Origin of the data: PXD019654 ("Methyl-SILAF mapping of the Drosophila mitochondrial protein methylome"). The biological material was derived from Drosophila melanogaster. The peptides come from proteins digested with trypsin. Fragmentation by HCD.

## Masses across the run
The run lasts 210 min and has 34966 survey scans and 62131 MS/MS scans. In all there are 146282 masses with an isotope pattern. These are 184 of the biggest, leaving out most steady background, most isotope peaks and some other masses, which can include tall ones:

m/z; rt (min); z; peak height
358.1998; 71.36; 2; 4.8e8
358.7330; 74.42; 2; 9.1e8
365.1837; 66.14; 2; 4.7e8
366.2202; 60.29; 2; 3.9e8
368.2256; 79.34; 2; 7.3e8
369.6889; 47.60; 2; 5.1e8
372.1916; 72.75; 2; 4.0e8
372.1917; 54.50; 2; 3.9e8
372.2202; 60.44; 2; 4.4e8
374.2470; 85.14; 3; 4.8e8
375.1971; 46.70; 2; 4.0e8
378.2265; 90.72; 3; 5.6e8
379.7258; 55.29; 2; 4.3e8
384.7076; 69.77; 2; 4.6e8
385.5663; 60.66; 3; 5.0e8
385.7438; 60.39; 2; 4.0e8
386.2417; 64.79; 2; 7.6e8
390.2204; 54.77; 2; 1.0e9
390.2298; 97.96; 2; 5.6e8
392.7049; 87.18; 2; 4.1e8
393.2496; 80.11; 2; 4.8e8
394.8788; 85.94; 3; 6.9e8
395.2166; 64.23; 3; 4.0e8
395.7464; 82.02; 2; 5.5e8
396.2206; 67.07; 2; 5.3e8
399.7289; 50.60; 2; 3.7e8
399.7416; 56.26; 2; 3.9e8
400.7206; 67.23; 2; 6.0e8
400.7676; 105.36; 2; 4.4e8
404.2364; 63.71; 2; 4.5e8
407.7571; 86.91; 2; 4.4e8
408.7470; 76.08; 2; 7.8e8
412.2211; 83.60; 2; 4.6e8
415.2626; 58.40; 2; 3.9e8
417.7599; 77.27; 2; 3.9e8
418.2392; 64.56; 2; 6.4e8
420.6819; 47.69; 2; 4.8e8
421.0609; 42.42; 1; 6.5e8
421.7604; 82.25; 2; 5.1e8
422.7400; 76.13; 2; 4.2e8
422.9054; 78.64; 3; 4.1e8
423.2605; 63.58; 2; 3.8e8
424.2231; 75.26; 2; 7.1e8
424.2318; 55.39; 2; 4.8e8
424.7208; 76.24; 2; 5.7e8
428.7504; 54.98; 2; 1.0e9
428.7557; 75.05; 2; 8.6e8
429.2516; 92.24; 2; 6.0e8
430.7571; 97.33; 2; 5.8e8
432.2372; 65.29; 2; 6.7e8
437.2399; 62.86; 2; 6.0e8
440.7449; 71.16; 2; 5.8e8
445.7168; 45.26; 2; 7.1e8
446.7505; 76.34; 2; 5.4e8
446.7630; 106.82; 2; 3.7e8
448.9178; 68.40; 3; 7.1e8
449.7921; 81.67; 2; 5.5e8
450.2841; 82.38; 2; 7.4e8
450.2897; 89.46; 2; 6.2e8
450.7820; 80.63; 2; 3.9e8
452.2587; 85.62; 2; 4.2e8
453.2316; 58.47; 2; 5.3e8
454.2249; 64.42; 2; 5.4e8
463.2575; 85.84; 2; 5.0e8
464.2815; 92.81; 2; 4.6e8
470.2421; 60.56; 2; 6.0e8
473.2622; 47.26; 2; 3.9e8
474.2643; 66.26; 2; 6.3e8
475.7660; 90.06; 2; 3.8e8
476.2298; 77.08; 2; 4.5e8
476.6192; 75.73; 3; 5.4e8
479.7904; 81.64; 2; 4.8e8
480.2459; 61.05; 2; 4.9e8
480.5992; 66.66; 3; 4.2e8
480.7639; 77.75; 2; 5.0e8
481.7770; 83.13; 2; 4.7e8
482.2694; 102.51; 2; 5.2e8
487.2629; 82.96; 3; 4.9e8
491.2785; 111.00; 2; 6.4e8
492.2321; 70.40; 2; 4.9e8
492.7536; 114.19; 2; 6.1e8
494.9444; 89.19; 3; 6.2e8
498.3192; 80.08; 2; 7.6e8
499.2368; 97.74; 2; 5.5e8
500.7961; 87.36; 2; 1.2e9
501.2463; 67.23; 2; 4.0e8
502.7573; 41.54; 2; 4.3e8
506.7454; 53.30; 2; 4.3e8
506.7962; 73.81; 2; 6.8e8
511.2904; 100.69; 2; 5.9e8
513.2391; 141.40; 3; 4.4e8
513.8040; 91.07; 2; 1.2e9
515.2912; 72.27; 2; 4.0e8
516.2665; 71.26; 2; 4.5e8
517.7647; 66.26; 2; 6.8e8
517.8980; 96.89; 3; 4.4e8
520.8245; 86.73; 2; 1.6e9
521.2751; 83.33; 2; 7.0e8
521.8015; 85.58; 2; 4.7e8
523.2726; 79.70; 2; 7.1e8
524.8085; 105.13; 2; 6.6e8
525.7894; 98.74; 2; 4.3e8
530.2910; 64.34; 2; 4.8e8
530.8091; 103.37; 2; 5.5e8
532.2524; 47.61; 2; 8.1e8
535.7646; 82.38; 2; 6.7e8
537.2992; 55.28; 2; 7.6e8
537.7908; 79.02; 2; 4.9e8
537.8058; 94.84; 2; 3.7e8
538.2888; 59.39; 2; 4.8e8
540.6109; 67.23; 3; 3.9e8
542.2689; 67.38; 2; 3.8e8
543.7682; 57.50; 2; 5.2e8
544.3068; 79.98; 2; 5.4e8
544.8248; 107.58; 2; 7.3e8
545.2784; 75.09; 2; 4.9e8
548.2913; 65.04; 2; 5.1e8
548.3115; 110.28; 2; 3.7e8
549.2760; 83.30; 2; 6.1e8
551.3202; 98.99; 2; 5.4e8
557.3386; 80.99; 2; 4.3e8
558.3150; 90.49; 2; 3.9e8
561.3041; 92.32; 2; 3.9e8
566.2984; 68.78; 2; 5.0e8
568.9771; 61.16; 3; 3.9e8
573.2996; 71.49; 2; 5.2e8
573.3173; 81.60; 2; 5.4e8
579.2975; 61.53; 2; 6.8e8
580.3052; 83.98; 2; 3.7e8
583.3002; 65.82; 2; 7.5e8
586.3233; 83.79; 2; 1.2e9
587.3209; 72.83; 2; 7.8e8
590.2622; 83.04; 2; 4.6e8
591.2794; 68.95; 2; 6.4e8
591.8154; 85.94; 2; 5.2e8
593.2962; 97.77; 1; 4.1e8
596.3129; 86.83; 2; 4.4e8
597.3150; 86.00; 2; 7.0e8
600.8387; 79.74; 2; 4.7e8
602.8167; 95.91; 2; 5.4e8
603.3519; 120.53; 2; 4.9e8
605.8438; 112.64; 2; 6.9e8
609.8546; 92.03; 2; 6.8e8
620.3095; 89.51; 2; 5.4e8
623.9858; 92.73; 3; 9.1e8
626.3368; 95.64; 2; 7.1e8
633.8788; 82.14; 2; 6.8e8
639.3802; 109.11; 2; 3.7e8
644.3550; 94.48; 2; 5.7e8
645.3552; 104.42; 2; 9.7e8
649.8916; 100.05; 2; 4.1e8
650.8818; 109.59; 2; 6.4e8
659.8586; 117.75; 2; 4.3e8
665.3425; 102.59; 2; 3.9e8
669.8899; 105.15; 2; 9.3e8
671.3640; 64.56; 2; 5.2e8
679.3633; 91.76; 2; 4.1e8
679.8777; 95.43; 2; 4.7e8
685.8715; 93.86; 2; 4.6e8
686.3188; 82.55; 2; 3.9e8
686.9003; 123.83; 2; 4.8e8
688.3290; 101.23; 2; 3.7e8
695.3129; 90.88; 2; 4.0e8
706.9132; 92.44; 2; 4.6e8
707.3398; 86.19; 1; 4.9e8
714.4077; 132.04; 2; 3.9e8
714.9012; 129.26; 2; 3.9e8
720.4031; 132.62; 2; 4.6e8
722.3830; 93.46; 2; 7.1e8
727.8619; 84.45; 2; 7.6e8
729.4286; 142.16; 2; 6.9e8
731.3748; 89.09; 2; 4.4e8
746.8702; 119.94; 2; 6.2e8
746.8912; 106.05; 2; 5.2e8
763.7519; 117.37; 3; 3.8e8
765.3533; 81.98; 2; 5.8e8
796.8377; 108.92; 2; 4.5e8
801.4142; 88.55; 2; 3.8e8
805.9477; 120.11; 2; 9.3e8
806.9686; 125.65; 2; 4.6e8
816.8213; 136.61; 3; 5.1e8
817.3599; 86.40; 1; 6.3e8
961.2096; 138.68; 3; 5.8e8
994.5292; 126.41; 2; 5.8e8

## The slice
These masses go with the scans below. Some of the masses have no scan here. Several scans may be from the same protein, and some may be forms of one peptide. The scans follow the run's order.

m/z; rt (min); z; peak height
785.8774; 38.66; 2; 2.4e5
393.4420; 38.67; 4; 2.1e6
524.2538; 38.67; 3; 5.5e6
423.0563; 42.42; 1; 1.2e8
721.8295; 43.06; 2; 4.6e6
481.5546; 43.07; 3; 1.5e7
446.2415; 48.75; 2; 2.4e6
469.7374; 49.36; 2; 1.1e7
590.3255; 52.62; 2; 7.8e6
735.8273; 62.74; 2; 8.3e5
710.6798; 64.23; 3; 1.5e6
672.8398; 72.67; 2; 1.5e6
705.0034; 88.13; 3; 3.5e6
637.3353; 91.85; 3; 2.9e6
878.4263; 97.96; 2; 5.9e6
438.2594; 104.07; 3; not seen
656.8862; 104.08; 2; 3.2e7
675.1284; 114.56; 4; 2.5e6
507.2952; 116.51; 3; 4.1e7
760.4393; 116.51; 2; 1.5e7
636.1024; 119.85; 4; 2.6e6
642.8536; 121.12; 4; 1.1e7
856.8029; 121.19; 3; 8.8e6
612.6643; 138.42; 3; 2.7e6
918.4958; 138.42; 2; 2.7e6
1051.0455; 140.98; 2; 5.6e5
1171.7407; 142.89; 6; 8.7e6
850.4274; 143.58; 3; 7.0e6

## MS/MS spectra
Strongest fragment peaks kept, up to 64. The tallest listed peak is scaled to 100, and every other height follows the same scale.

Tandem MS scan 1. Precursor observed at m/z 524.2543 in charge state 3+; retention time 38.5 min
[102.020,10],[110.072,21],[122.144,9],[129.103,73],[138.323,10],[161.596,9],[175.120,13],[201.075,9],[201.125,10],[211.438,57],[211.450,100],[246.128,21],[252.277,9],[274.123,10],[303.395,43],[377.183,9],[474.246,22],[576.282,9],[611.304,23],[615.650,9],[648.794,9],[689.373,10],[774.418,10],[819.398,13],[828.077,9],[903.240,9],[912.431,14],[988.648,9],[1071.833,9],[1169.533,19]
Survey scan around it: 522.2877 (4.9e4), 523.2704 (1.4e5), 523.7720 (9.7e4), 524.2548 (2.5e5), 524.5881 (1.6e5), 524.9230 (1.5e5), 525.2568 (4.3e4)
ID: KC[Carbamidomethyl]IEQATEHANNR [0.90]
From: Very long-chain specific acyl-CoA dehydrogenase, mitochondrial (CG7461-RB, C9QPI7)
Ion assignments:
mz,ion
110.072,imm. H
175.120,y1
474.246,y4
611.304,y5
912.431,y8
1169.533,y10

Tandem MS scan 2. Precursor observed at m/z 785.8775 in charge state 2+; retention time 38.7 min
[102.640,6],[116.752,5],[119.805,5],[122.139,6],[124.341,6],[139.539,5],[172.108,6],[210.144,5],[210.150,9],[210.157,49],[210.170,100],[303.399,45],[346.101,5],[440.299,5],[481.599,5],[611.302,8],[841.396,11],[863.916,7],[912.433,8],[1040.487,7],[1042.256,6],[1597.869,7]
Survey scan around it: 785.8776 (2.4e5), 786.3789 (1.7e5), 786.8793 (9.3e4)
ID: KC[Carbamidomethyl]IEQATEHANNR [0.90]
From: Very long-chain specific acyl-CoA dehydrogenase, mitochondrial (CG7461-RB, C9QPI7)
Ion assignments:
mz,ion
611.302,y5
841.396,y7
912.433,y8
1040.487,y9

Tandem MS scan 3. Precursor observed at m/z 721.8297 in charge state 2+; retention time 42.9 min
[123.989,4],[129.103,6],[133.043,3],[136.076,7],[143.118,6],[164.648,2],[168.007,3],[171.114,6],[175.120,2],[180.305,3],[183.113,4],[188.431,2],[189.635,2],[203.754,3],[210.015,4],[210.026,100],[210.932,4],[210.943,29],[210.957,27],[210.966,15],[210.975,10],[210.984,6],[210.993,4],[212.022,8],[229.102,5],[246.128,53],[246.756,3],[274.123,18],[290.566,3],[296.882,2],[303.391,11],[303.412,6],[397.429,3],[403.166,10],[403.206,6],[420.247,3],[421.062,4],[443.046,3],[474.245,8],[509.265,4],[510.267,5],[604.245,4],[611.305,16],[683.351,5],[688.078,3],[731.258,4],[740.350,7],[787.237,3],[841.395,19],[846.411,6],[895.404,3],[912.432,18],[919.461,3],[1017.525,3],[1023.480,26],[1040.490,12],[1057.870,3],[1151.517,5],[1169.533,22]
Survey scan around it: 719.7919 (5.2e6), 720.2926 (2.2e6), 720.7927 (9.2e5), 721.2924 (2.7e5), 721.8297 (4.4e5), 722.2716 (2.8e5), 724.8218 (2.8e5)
Relative to scan 2, the neutral mass is about 128.10 Da lighter. Shared peaks include scan 2's y5, y7, y8 and y9.
ID: C[Carbamidomethyl]IEQATEHANNR [0.99]
From: Very long-chain specific acyl-CoA dehydrogenase, mitochondrial (CG7461-RB, C9QPI7)
Ion assignments:
mz,ion
133.043,a1
175.120,y1
246.128,a2
274.123,b2
403.166,b3
403.206,y3
474.245,y4
611.305,y5
740.350,y6
841.395,y7
895.404,y8-NH3
912.432,y8
1040.490,y9
1151.517,y10-H2O
1169.533,y10

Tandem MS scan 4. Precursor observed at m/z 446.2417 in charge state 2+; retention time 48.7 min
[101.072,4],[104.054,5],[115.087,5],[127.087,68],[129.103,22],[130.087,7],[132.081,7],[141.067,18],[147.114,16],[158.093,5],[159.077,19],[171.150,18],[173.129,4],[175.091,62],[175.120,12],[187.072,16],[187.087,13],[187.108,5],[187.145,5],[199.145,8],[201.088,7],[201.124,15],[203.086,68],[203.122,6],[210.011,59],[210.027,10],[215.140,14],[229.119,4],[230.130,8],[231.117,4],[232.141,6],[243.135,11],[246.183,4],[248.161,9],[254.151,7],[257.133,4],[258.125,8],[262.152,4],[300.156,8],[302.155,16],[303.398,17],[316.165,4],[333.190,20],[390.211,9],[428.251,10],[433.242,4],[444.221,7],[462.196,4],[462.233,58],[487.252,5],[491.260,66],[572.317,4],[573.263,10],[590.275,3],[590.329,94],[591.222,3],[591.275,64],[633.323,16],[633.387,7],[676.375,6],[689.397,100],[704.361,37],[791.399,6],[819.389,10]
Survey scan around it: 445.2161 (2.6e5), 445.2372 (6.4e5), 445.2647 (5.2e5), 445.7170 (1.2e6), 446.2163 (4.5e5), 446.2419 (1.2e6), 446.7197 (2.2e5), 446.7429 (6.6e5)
ID: AMVVTQSR [0.99]
From: Very long-chain specific acyl-CoA dehydrogenase, mitochondrial (CG7461-RB, C9QPI7)
Ion assignments:
mz,ion
101.072,imm. Q
104.054,imm. M
158.093,y1-NH3
175.091,a2
175.120,y1
203.086,b2
262.152,y2
302.155,b3
390.211,y3
428.251,internal-VVTQ
491.260,y4
572.317,y5-H2O
590.329,y5
689.397,y6

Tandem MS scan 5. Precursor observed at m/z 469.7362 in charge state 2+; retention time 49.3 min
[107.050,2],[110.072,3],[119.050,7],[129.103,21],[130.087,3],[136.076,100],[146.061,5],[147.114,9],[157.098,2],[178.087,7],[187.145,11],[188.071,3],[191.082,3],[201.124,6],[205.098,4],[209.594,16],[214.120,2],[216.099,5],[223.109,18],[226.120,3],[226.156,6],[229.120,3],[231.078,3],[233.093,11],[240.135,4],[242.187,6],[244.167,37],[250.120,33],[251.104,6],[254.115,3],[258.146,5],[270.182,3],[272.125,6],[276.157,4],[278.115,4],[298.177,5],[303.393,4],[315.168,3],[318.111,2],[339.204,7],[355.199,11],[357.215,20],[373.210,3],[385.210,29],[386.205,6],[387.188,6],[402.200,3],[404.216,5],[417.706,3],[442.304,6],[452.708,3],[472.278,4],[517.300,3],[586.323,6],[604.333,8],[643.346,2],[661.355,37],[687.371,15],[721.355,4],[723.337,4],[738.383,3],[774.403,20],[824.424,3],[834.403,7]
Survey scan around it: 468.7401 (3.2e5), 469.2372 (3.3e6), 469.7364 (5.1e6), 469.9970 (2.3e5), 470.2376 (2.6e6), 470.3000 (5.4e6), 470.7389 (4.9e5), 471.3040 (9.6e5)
ID: NYGSIQEK [0.99]
From: Very long-chain specific acyl-CoA dehydrogenase, mitochondrial (CG7461-RB, C9QPI7)
Ion assignments:
mz,ion
129.103,y1-H2O
130.087,y1-NH3
136.076,imm. Y
147.114,y1
250.120,a2
258.146,y2-H2O
276.157,y2
278.115,b2
318.111,b3-NH3
386.205,y3-H2O
387.188,y3-NH3
404.216,y3
517.300,y4
586.323,y5-H2O
604.333,y5
643.346,y6-H2O
661.355,y6
824.424,y7

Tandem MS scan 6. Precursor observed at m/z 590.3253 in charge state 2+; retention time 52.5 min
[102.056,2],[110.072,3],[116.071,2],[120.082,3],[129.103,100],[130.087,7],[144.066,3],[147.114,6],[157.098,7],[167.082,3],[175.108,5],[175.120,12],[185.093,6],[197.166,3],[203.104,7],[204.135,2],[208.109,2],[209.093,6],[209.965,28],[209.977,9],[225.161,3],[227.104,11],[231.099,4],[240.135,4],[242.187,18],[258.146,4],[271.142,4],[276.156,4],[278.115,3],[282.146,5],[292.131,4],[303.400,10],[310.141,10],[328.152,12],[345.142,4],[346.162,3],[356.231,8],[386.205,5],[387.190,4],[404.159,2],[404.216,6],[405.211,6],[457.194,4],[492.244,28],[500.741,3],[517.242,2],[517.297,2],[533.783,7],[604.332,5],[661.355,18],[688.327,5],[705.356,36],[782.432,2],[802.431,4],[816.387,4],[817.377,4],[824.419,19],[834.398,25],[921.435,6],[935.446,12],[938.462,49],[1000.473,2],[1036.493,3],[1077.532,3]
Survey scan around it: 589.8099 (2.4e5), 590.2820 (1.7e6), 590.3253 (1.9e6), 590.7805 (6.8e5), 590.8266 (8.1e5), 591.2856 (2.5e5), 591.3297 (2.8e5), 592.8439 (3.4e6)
Compared with scan 5, the neutral mass is about 241.18 Da heavier. Recurring here: scan 5's y1, y2, y3, y4, y5, y6 and y7.
ID: LKNYGSIQEK [0.99]
From: Very long-chain specific acyl-CoA dehydrogenase, mitochondrial (CG7461-RB, C9QPI7)
Ion assignments:
mz,ion
102.056,imm. E
129.103,y1-H2O
130.087,y1-NH3
147.114,y1
225.161,b2-NH3
242.187,b2
258.146,y2-H2O
276.156,y2
356.231,b3
386.205,y3-H2O
387.190,y3-NH3
404.216,y3
517.297,y4
533.783,y9++
604.332,y5
661.355,y6
824.419,y7
921.435,y8-NH3
938.462,y8

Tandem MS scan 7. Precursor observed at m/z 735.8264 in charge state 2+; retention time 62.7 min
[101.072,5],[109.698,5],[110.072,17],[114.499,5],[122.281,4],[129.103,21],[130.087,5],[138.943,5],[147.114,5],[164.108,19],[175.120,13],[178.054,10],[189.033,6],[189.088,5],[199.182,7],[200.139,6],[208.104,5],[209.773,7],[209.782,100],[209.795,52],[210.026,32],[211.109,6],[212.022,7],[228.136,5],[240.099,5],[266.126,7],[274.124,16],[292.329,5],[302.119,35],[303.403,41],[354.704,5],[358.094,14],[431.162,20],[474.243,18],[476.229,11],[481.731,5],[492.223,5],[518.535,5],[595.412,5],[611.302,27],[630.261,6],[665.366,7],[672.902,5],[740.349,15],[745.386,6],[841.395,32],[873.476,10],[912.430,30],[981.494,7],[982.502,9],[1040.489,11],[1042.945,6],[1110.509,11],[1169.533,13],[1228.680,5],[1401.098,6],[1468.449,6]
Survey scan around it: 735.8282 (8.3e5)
Against scan 3, this peptide measures about 27.99 Da heavier. The peaks in common include that scan's y1, y4, y5, y6, y7, y8, y9 and y10. Shifted by that mass: that scan's b2 to 302.119, b3 to 431.162.
ID: [Formyl]-C[Carbamidomethyl]IEQATEHANNR [0.90]
From: Very long-chain specific acyl-CoA dehydrogenase, mitochondrial (CG7461-RB, C9QPI7)
Ion assignments:
mz,ion
101.072,imm. Q
110.072,imm. H
175.120,y1
189.033,b1
274.124,a2
302.119,b2
431.162,b3
474.243,y4
611.302,y5
630.261,b5
740.349,y6
841.395,y7
912.430,y8
1040.489,y9
1169.533,y10

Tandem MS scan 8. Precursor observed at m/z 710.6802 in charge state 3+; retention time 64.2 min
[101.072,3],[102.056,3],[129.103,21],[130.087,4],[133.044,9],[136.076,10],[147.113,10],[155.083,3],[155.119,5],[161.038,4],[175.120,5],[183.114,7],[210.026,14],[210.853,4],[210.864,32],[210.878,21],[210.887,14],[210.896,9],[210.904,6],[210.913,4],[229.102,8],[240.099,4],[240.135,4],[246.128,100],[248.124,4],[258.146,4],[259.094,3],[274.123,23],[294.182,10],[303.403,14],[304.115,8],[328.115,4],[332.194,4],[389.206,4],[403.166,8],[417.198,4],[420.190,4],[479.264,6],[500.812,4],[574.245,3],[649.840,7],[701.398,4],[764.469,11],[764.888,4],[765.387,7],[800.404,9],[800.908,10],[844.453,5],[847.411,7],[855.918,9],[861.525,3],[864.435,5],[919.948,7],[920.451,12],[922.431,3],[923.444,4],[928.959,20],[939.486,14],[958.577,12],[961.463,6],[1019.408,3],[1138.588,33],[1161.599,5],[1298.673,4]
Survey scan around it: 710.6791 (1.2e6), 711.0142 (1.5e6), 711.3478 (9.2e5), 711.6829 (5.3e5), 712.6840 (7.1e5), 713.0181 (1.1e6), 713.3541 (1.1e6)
Compared with scan 3, this peptide measures about 687.37 Da heavier. The peaks in common include scan 3's b2 and b3. Shifted by that mass: that scan's y5 to 1298.673 (y11 here).
ID: C[Carbamidomethyl]IEQATEHANNRVQFGQK [0.99]
From: Very long-chain specific acyl-CoA dehydrogenase, mitochondrial (CG7461-RB, C9QPI7)
Ion assignments:
mz,ion
101.072,imm. Q
102.056,imm. E
129.103,y1-H2O
130.087,y1-NH3
133.044,a1
147.113,y1
240.135,y4++
246.128,a2
258.146,y2-NH3
274.123,b2
332.194,y3
403.166,b3
479.264,y4
649.840,y11++
764.888,y13++
765.387,y13++ iso1
800.404,y14++
800.908,y14++ iso1
855.918,y15-NH3++
864.435,y15++
919.948,y16-H2O++
920.451,y16-NH3++
928.959,y16++
1298.673,y11

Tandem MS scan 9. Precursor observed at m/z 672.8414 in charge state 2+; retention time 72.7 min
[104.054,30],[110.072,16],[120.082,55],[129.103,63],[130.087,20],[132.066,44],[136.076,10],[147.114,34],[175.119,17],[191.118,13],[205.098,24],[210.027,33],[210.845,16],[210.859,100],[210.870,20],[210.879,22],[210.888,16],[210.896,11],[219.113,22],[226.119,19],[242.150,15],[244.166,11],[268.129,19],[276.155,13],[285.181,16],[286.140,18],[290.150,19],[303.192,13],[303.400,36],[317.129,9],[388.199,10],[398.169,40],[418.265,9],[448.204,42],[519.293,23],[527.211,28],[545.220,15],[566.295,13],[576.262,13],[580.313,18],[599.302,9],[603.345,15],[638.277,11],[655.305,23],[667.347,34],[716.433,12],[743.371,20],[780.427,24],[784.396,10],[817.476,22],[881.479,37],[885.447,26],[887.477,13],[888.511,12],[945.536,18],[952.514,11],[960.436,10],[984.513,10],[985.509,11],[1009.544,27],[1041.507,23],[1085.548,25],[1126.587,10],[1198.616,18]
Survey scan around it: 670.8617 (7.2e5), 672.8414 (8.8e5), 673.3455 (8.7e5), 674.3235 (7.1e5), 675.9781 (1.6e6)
ID: FGMGATLSGTM[Oxidation]KK [0.99]
From: Very long-chain specific acyl-CoA dehydrogenase, mitochondrial (CG7461-RB, C9QPI7)
Ion assignments:
mz,ion
104.054,imm. M
120.082,imm. F
129.103,y1-H2O
130.087,y1-NH3
147.114,y1
205.098,b2
317.129,internal-GMGA
580.313,y5
599.302,y12++
603.345,y6-CH4SO
667.347,y6
716.433,y7-CH4SO
780.427,y7
817.476,y8-CH4SO
881.479,y8
888.511,y9-CH4SO
945.536,y10-CH4SO
952.514,y9
1009.544,y10

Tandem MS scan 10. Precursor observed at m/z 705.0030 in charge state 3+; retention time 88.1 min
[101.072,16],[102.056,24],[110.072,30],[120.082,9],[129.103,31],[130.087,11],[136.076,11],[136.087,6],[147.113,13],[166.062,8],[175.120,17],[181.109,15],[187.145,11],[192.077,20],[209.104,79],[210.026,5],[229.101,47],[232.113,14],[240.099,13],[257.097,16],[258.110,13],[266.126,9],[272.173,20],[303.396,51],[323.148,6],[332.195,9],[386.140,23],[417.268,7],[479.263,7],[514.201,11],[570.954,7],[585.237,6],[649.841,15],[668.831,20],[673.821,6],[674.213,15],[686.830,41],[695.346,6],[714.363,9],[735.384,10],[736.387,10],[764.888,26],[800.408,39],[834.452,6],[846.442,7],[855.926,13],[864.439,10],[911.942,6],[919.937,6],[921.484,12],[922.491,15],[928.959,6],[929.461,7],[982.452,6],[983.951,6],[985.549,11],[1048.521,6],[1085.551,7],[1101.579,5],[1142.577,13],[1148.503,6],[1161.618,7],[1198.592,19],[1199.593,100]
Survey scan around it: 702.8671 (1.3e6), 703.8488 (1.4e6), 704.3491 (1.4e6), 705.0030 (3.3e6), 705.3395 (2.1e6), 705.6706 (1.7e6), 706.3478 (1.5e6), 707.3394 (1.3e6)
Compared with scan 8, the neutral mass is about 17.03 Da lighter. Shared peaks include scan 8's y1, y3, y4, y11++, y13++, y14++, y15++ and y16++. Shifted by that mass: scan 8's b2 to 257.097, b3 to 386.140.
ID: C[Pyro-carbamidomethyl]IEQATEHANNRVQFGQK [0.75]; or anything else [0.25]
From: Very long-chain specific acyl-CoA dehydrogenase, mitochondrial (CG7461-RB, C9QPI7), if the peptide is right
Ion assignments:
mz,ion
101.072,imm. Q
102.056,imm. E
110.072,imm. H
120.082,imm. F
129.103,y1-H2O
130.087,y1-NH3
147.113,y1
229.101,a2
257.097,b2
323.148,internal-HAN
332.195,y3
386.140,b3
479.263,y4
514.201,b4
585.237,b5
649.841,y11++
714.363,y12++
764.888,y13++
800.408,y14++
855.926,y15-NH3++
864.439,y15++
928.959,y16++
929.461,y16++ iso1
983.951,b17++
1161.618,y10

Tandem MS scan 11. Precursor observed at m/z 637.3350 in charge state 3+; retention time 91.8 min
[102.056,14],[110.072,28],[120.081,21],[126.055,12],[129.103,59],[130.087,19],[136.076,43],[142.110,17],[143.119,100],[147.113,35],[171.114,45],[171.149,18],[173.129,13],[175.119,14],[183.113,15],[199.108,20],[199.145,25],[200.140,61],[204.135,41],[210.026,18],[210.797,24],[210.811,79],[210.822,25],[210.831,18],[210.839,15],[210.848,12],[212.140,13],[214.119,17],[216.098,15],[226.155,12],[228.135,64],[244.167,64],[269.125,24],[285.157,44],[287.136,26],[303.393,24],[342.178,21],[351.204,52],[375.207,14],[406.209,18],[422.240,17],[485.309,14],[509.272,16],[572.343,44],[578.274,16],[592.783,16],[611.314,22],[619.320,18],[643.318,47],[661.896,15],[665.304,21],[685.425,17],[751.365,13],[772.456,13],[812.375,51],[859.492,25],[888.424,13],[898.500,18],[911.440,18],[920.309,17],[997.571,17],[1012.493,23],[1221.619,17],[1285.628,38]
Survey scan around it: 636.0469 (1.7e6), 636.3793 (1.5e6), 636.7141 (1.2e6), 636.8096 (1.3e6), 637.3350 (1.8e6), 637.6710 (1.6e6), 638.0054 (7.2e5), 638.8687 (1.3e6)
ID: AVNLNLPTAQHELNM[Oxidation]TK [0.90]
From: Very long-chain specific acyl-CoA dehydrogenase, mitochondrial (CG7461-RB, C9QPI7)
Ion assignments:
mz,ion
102.056,imm. E
110.072,imm. H
129.103,y1-H2O
130.087,y1-NH3
143.119,a2
147.113,y1
171.114,b2
285.157,b3
342.178,internal-NLN
611.314,y11-CH4SO++
643.318,y11++
751.365,y6
888.424,y7
1221.619,y11-CH4SO
1285.628,y11

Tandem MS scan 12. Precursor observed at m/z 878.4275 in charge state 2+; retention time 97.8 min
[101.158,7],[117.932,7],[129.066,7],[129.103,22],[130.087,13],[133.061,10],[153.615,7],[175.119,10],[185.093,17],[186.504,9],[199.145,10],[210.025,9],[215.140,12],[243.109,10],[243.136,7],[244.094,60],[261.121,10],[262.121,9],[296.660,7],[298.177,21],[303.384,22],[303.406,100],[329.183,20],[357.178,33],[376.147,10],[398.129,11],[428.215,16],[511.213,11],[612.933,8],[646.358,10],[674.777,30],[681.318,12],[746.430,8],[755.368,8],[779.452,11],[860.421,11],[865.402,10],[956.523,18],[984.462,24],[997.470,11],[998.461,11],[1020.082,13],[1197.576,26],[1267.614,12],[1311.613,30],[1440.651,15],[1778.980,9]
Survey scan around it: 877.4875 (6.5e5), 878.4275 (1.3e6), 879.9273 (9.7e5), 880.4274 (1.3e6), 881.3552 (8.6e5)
ID: TTLENGGVTTTGILDQN + a sodium ion in place of a proton (+21.982 Da) (site open) [0.90]
From: Very long-chain specific acyl-CoA dehydrogenase, mitochondrial (CG7461-RB, C9QPI7)
Ion assignments:
mz,ion
133.061,y1
185.093,b2-H2O
243.109,y2-H2O
244.094,y2-NH3
261.121,y2
298.177,b3-H2O
357.178,internal-LEN
398.129,y3
511.213,y4
681.318,y6
865.402,y8-H2O
984.462,y9
1197.576,y12
1311.613,y13
1440.651,y14

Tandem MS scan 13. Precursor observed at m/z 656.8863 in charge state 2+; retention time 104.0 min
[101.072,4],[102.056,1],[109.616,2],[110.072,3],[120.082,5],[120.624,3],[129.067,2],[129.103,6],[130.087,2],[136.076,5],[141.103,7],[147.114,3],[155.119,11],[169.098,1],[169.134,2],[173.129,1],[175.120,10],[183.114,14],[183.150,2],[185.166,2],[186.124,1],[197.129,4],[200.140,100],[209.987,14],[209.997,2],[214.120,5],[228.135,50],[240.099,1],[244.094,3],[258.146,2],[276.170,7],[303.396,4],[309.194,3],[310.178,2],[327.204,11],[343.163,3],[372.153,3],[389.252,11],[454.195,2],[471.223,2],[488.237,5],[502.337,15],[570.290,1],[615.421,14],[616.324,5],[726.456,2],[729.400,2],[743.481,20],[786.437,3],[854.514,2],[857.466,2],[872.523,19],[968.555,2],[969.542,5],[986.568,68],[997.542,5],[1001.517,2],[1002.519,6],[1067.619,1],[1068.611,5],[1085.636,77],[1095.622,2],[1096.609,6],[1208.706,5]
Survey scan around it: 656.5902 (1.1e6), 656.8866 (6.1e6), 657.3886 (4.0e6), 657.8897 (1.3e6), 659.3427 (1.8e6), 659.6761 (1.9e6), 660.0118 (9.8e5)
ID: NIVNEQILLTR [0.99]
From: Very long-chain specific acyl-CoA dehydrogenase, mitochondrial (CG7461-RB, C9QPI7)
Ion assignments:
mz,ion
101.072,imm. Q
102.056,imm. E
175.120,y1
186.124,internal-VN-CO
200.140,a2
214.120,internal-VN
228.135,b2
244.094,internal-NE
276.170,y2
309.194,b3-H2O
310.178,b3-NH3
327.204,b3
343.163,internal-VNE
372.153,internal-NEQ
389.252,y3
471.223,internal-VNEQ
502.337,y4
570.290,b5
615.421,y5
726.456,y6-NH3
743.481,y6
854.514,y7-H2O
872.523,y7
968.555,y8-H2O
969.542,y8-NH3
986.568,y8
1067.619,y9-H2O
1068.611,y9-NH3
1085.636,y9

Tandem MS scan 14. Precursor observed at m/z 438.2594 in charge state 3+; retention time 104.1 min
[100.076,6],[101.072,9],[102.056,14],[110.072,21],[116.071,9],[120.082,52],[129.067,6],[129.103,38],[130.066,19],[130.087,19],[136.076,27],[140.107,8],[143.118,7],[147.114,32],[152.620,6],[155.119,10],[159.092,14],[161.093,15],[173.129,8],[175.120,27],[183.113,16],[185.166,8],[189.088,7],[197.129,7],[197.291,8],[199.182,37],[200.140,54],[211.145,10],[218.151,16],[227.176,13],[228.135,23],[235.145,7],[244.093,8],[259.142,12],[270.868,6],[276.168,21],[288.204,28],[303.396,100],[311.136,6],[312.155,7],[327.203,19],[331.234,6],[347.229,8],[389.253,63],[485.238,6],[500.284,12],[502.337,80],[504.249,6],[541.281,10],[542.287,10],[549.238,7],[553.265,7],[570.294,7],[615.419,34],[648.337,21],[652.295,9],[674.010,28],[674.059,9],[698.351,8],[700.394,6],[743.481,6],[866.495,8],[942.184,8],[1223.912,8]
Same neutral mass as scan 13, at another charge and at about the same time. The peaks in common include that scan's b3, b5, y1, y2, y3, y4, y5 and y6.
ID: NIVNEQILLTR [0.99]
From: Very long-chain specific acyl-CoA dehydrogenase, mitochondrial (CG7461-RB, C9QPI7)
Ion assignments:
mz,ion
101.072,imm. Q
102.056,imm. E
175.120,y1
200.140,a2
228.135,b2
259.142,y2-NH3
276.168,y2
327.203,b3
389.253,y3
485.238,internal-NEQI
502.337,y4
553.265,b5-NH3
570.294,b5
615.419,y5
698.351,b6
743.481,y6

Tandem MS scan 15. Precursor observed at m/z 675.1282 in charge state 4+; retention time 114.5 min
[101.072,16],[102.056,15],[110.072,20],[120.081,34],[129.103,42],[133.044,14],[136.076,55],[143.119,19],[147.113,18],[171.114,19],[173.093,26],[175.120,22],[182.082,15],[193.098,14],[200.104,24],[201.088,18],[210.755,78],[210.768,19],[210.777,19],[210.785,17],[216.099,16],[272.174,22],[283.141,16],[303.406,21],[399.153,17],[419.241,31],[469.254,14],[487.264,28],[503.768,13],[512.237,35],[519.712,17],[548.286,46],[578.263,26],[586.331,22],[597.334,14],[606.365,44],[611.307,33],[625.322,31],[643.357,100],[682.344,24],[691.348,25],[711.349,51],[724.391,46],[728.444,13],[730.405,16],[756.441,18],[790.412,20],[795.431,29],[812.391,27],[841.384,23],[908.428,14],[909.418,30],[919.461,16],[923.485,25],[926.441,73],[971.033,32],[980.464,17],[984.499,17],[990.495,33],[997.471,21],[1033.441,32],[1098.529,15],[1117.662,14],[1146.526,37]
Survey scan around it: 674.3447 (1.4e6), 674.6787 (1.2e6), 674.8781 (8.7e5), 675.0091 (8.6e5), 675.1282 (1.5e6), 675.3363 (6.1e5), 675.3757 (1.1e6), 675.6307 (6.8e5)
ID: RAASTVGLGGTDLSGHVVGELLPYAKK selected as M+1 [0.90]
From: Very long-chain specific acyl-CoA dehydrogenase, mitochondrial (CG7461-RB, C9QPI7)
Ion assignments:
mz,ion
102.056,imm. E
110.072,imm. H
129.103,y1-H2O
136.076,imm. Y
147.113,y1
216.099,internal-GGT
469.254,b5-H2O
487.264,b5
586.331,b6
606.365,y5
643.357,b7
728.444,a8
756.441,b8
790.412,b17++
971.033,y19++
1117.662,y10

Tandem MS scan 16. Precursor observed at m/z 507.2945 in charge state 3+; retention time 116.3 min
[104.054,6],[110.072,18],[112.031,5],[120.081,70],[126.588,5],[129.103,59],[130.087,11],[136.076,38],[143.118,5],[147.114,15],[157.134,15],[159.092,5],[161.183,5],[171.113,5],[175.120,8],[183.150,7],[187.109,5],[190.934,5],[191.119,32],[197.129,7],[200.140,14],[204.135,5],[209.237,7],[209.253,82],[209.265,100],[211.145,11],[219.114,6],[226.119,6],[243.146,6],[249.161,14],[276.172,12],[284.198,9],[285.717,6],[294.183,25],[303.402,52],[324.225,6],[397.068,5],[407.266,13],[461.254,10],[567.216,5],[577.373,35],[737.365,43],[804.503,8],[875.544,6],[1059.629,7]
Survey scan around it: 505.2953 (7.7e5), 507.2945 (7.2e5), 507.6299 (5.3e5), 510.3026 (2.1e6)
ID: AFKNPSANLGLIFK [0.99]
From: Very long-chain specific acyl-CoA dehydrogenase, mitochondrial (CG7461-RB, C9QPI7)
Ion assignments:
mz,ion
120.081,imm. F
129.103,y1-H2O
130.087,y1-NH3
147.114,y1
191.119,a2
204.135,y3++
219.114,b2
276.172,y2-H2O
284.198,internal-LGL
294.183,y2
407.266,y3
461.254,b4
577.373,y5
804.503,y7
875.544,y8
1059.629,y10

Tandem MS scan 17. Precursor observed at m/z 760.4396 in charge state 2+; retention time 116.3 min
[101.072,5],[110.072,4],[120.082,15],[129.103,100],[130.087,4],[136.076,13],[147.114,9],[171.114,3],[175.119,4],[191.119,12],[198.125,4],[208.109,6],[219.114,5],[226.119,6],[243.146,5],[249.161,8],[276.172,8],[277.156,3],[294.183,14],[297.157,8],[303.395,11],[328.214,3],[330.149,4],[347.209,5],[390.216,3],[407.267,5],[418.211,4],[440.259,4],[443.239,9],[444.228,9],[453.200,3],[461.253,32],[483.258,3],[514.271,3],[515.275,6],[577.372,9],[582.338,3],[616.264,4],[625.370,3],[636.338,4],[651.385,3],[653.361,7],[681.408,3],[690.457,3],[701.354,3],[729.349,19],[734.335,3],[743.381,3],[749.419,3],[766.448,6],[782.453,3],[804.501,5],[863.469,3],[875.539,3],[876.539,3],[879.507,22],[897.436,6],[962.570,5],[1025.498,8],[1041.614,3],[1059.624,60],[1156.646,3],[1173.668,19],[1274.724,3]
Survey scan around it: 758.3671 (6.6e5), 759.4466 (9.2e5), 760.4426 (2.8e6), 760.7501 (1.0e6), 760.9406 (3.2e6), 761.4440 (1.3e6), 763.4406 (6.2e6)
Same neutral mass as scan 16, in a different charge state and at about the same time. Recurring here: scan 16's b4, y1, y2, y3, y5, y7, y8 and y10.
ID: AFKNPSANLGLIFK [0.99]
From: Very long-chain specific acyl-CoA dehydrogenase, mitochondrial (CG7461-RB, C9QPI7)
Ion assignments:
mz,ion
120.082,imm. F
129.103,y1-H2O
130.087,y1-NH3
147.114,y1
171.114,internal-LG
191.119,a2
219.114,b2
243.146,internal-KN
276.172,y2-H2O
277.156,y2-NH3
294.183,y2
347.209,b3
390.216,internal-FKN
407.267,y3
443.239,b4-H2O
444.228,b4-NH3
461.253,b4
483.258,internal-PSANL
577.372,y5
651.385,y12++
690.457,y6
804.501,y7
875.539,y8
876.539,y8 iso1
962.570,y9
1041.614,y10-H2O
1059.624,y10
1156.646,y11-NH3
1173.668,y11

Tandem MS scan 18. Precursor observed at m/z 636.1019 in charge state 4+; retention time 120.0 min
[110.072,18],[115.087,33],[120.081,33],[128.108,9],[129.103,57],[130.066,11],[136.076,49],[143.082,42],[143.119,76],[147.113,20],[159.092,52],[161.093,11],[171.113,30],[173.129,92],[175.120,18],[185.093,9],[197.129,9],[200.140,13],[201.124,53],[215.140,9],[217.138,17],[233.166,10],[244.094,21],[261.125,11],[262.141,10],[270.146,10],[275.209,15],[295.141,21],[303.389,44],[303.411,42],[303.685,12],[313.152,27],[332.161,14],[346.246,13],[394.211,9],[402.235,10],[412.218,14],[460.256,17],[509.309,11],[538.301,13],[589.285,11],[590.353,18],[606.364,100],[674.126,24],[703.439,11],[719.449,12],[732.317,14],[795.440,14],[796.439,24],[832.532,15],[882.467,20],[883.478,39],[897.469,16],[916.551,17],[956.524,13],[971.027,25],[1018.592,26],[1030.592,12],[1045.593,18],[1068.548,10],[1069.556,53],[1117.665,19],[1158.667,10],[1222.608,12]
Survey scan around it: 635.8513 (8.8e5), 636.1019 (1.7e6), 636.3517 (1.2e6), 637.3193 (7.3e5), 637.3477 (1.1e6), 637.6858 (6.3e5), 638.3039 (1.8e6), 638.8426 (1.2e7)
ID: AASTVGLGGTDLSGHVVGELLPYAKK selected as M+1 [0.90]
From: Very long-chain specific acyl-CoA dehydrogenase, mitochondrial (CG7461-RB, C9QPI7)
Ion assignments:
mz,ion
110.072,imm. H
115.087,a2
129.103,y1-H2O
136.076,imm. Y
143.082,b2
147.113,y1
275.209,y2
303.685,y5++
313.152,b4-H2O
332.161,internal-PYA
346.246,y3
412.218,b5-H2O
460.256,internal-PYAK
509.309,y4
606.364,y5
719.449,y6
832.532,y7
971.027,y19++
1018.592,y9
1117.665,y10

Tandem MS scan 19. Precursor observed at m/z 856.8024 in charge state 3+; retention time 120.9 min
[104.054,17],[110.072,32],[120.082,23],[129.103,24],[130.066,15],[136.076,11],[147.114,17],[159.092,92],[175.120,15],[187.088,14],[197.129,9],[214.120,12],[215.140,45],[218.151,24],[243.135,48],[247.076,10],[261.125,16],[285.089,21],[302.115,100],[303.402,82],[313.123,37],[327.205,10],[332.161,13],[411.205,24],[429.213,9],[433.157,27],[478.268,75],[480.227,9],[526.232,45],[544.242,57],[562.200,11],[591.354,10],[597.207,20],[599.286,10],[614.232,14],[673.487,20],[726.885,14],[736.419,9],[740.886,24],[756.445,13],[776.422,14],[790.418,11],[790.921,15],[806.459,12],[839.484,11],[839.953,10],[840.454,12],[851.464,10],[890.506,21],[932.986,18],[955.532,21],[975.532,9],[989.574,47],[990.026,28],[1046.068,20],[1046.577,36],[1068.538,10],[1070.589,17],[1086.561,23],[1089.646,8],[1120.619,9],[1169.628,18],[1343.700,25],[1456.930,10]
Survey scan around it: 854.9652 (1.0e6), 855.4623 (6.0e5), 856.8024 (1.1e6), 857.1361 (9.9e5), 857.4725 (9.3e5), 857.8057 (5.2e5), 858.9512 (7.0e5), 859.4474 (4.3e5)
ID: RAASTVGLGGTDLSGHVVGELLPYAK [0.90]
From: Very long-chain specific acyl-CoA dehydrogenase, mitochondrial (CG7461-RB, C9QPI7)
Ion assignments:
mz,ion
110.072,imm. H
129.103,y1-H2O
136.076,imm. Y
147.114,y1
218.151,y2
327.205,internal-VGLG
332.161,internal-PYA
478.268,y4
591.354,y5
740.886,b16++
756.445,b8
790.418,b17++
790.921,y15-NH3++
839.953,b18++
840.454,b18++ iso1
890.506,y8
932.986,b20++
989.574,y9
1046.068,b22++
1046.577,b22++ iso1
1086.561,b12
1343.700,b15

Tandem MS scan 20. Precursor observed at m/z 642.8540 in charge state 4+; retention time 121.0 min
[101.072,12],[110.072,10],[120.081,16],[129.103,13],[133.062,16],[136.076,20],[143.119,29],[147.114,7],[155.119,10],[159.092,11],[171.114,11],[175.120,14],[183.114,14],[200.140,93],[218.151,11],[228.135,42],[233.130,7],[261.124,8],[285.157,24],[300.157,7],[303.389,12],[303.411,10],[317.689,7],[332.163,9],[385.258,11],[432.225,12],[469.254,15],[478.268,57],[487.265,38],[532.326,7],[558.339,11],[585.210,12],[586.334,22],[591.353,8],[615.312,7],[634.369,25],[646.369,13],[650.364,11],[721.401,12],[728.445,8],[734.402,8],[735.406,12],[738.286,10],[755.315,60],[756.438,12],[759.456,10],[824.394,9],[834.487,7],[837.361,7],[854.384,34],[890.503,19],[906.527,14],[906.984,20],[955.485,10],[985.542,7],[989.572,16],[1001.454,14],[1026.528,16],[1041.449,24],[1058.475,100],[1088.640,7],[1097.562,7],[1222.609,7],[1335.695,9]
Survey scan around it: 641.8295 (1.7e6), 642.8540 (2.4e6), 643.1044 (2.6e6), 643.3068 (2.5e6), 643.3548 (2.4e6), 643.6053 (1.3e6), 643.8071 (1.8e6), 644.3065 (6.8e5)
The same neutral mass as scan 19, in a different charge state and at about the same time. Shared peaks include that scan's b8, y1, y2, y4, y5, y8 and y9.
ID: RAASTVGLGGTDLSGHVVGELLPYAK [0.90]
From: Very long-chain specific acyl-CoA dehydrogenase, mitochondrial (CG7461-RB, C9QPI7)
Ion assignments:
mz,ion
110.072,imm. H
129.103,y1-H2O
136.076,imm. Y
147.114,y1
200.140,y2-H2O
218.151,y2
228.135,internal-GLG
285.157,b6-NH3++
300.157,internal-GEL
332.163,internal-PYA
469.254,b5-H2O
478.268,y4
487.265,b5
558.339,a6
586.334,b6
591.353,y5
728.445,a8
756.438,b8
890.503,y8
906.984,y18++
989.572,y9
1088.640,y10

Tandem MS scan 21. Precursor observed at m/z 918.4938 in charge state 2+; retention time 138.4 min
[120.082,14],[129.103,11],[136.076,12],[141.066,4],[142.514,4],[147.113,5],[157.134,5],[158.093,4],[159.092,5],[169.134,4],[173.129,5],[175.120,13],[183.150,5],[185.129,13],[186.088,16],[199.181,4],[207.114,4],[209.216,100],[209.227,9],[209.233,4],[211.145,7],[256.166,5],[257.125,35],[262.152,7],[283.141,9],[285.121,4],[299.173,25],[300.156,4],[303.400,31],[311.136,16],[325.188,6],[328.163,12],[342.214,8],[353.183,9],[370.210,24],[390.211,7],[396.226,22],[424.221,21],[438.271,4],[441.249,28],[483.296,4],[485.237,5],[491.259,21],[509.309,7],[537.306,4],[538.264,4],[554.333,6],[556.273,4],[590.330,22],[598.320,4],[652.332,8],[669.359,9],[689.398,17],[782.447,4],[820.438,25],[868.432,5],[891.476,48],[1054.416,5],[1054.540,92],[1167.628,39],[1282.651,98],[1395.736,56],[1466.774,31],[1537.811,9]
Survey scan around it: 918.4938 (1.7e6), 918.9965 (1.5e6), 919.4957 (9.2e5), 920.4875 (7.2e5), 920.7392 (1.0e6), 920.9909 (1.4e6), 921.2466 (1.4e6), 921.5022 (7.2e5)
Relative to scan 4, this peptide measures about 944.50 Da heavier. Shared peaks include that scan's y1, y2, y3, y4, y5 and y6.
ID: LANAAIDIYAMVVTQSR [0.99]
From: Very long-chain specific acyl-CoA dehydrogenase, mitochondrial (CG7461-RB, C9QPI7)
Ion assignments:
mz,ion
136.076,imm. Y
157.134,a2
158.093,y1-NH3
175.120,y1
185.129,b2
186.088,internal-AN
256.166,internal-AAI
257.125,internal-ANA
262.152,y2
299.173,b3
300.156,internal-AID
328.163,internal-ANAA
342.214,a4
353.183,b4-NH3
370.210,b4
390.211,y3
424.221,b5-NH3
441.249,b5
491.259,y4
537.306,b6-NH3
554.333,b6
590.330,y5
652.332,b7-NH3
669.359,b7
689.398,y6
782.447,b8
820.438,y7
891.476,y8
1054.540,y9
1167.628,y10
1282.651,y11
1395.736,y12
1466.774,y13
1537.811,y14

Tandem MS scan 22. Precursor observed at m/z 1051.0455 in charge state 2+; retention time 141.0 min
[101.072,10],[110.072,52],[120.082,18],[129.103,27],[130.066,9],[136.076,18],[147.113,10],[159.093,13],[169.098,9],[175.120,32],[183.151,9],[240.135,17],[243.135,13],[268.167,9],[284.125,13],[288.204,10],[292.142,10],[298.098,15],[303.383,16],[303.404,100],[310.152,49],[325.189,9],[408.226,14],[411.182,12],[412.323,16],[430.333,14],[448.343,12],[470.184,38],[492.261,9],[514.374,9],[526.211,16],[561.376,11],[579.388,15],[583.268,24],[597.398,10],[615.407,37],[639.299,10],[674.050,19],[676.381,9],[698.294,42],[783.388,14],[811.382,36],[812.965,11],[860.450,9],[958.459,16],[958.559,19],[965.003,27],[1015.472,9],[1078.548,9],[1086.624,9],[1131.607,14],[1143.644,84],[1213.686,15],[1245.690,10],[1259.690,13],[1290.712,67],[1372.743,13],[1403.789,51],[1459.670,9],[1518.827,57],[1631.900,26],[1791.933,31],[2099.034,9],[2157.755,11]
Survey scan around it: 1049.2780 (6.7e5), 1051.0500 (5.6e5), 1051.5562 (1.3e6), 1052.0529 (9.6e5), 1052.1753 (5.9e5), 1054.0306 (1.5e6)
ID: TAHC[Carbamidomethyl]IDLFGQSVEELLLR [0.99]
From: Very long-chain specific acyl-CoA dehydrogenase, mitochondrial (CG7461-RB, C9QPI7)
Ion assignments:
mz,ion
101.072,imm. Q
110.072,imm. H
120.082,imm. F
175.120,y1
243.135,internal-EL
288.204,y2
292.142,b3-H2O
298.098,internal-HC[Carbamidomethyl]
310.152,b3
411.182,internal-HC[Carbamidomethyl]I
470.184,b4
514.374,y4
526.211,internal-HC[Carbamidomethyl]ID
583.268,b5
698.294,b6
783.388,a7
811.382,b7
958.459,b8
958.559,y8
965.003,y16++
1015.472,b9
1086.624,y9
1143.644,y10
1290.712,y11
1403.789,y12
1518.827,y13
1631.900,y14
1791.933,y15

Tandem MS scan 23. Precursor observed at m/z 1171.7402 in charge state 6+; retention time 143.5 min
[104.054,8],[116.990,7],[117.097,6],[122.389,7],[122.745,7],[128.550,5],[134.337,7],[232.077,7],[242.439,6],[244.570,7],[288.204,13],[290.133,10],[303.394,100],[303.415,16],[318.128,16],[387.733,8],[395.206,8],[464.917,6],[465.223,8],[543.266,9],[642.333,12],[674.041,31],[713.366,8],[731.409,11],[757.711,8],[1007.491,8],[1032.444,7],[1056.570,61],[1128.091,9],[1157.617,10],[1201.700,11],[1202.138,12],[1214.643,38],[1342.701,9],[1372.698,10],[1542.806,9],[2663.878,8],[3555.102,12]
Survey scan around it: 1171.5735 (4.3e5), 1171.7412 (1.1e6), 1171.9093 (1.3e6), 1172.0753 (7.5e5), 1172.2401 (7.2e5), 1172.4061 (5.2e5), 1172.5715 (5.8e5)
ID: no reliable match

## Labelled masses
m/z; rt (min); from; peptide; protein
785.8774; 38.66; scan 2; KC[Carbamidomethyl]IEQATEHANNR; Very long-chain specific acyl-CoA dehydrogenase, mitochondrial (C9QPI7)
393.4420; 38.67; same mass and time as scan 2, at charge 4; KC[Carbamidomethyl]IEQATEHANNR; Very long-chain specific acyl-CoA dehydrogenase, mitochondrial (C9QPI7)
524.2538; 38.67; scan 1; KC[Carbamidomethyl]IEQATEHANNR; Very long-chain specific acyl-CoA dehydrogenase, mitochondrial (C9QPI7)
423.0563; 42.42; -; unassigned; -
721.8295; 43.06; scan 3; C[Carbamidomethyl]IEQATEHANNR; Very long-chain specific acyl-CoA dehydrogenase, mitochondrial (C9QPI7)
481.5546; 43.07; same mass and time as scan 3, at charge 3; C[Carbamidomethyl]IEQATEHANNR; Very long-chain specific acyl-CoA dehydrogenase, mitochondrial (C9QPI7)
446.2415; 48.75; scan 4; AMVVTQSR; Very long-chain specific acyl-CoA dehydrogenase, mitochondrial (C9QPI7)
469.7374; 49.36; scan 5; NYGSIQEK; Very long-chain specific acyl-CoA dehydrogenase, mitochondrial (C9QPI7)
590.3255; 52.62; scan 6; LKNYGSIQEK; Very long-chain specific acyl-CoA dehydrogenase, mitochondrial (C9QPI7)
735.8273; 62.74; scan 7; [Formyl]-C[Carbamidomethyl]IEQATEHANNR; Very long-chain specific acyl-CoA dehydrogenase, mitochondrial (C9QPI7)
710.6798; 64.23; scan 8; C[Carbamidomethyl]IEQATEHANNRVQFGQK; Very long-chain specific acyl-CoA dehydrogenase, mitochondrial (C9QPI7)
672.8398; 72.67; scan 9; FGMGATLSGTM[Oxidation]KK; Very long-chain specific acyl-CoA dehydrogenase, mitochondrial (C9QPI7)
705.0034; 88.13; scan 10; C[Pyro-carbamidomethyl]IEQATEHANNRVQFGQK (uncertain); Very long-chain specific acyl-CoA dehydrogenase, mitochondrial (C9QPI7), if the peptide is right
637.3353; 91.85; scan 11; AVNLNLPTAQHELNM[Oxidation]TK; Very long-chain specific acyl-CoA dehydrogenase, mitochondrial (C9QPI7)
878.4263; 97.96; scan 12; TTLENGGVTTTGILDQN with a sodium ion in place of a proton (+21.982 Da); the site is not settled; Very long-chain specific acyl-CoA dehydrogenase, mitochondrial (C9QPI7)
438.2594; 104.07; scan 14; NIVNEQILLTR; Very long-chain specific acyl-CoA dehydrogenase, mitochondrial (C9QPI7)
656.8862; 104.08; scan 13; NIVNEQILLTR; Very long-chain specific acyl-CoA dehydrogenase, mitochondrial (C9QPI7)
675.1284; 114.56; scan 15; RAASTVGLGGTDLSGHVVGELLPYAKK selected as M+1; Very long-chain specific acyl-CoA dehydrogenase, mitochondrial (C9QPI7)
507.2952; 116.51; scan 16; AFKNPSANLGLIFK; Very long-chain specific acyl-CoA dehydrogenase, mitochondrial (C9QPI7)
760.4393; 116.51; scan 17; AFKNPSANLGLIFK; Very long-chain specific acyl-CoA dehydrogenase, mitochondrial (C9QPI7)
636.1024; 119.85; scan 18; AASTVGLGGTDLSGHVVGELLPYAKK selected as M+1; Very long-chain specific acyl-CoA dehydrogenase, mitochondrial (C9QPI7)
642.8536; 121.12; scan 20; RAASTVGLGGTDLSGHVVGELLPYAK; Very long-chain specific acyl-CoA dehydrogenase, mitochondrial (C9QPI7)
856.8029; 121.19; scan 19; RAASTVGLGGTDLSGHVVGELLPYAK; Very long-chain specific acyl-CoA dehydrogenase, mitochondrial (C9QPI7)
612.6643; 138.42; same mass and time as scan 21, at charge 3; LANAAIDIYAMVVTQSR; Very long-chain specific acyl-CoA dehydrogenase, mitochondrial (C9QPI7)
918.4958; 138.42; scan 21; LANAAIDIYAMVVTQSR; Very long-chain specific acyl-CoA dehydrogenase, mitochondrial (C9QPI7)
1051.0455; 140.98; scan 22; TAHC[Carbamidomethyl]IDLFGQSVEELLLR; Very long-chain specific acyl-CoA dehydrogenase, mitochondrial (C9QPI7)
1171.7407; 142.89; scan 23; unassigned; -
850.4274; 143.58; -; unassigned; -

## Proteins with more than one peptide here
- Scans 1, 2, 3, 4, 5, 6, 7, 8, 9, 11, 12, 13, 14, 15, 16, 17, 18, 19, 20, 21 and 22: 16 peptides of Very long-chain specific acyl-CoA dehydrogenase, mitochondrial (CG7461-RB, C9QPI7). These scans cover residues 332-372, 480-493, 498-542, 546-573, 577-593 and 628-644 of its 644 residues. Scan 10 may belong here too.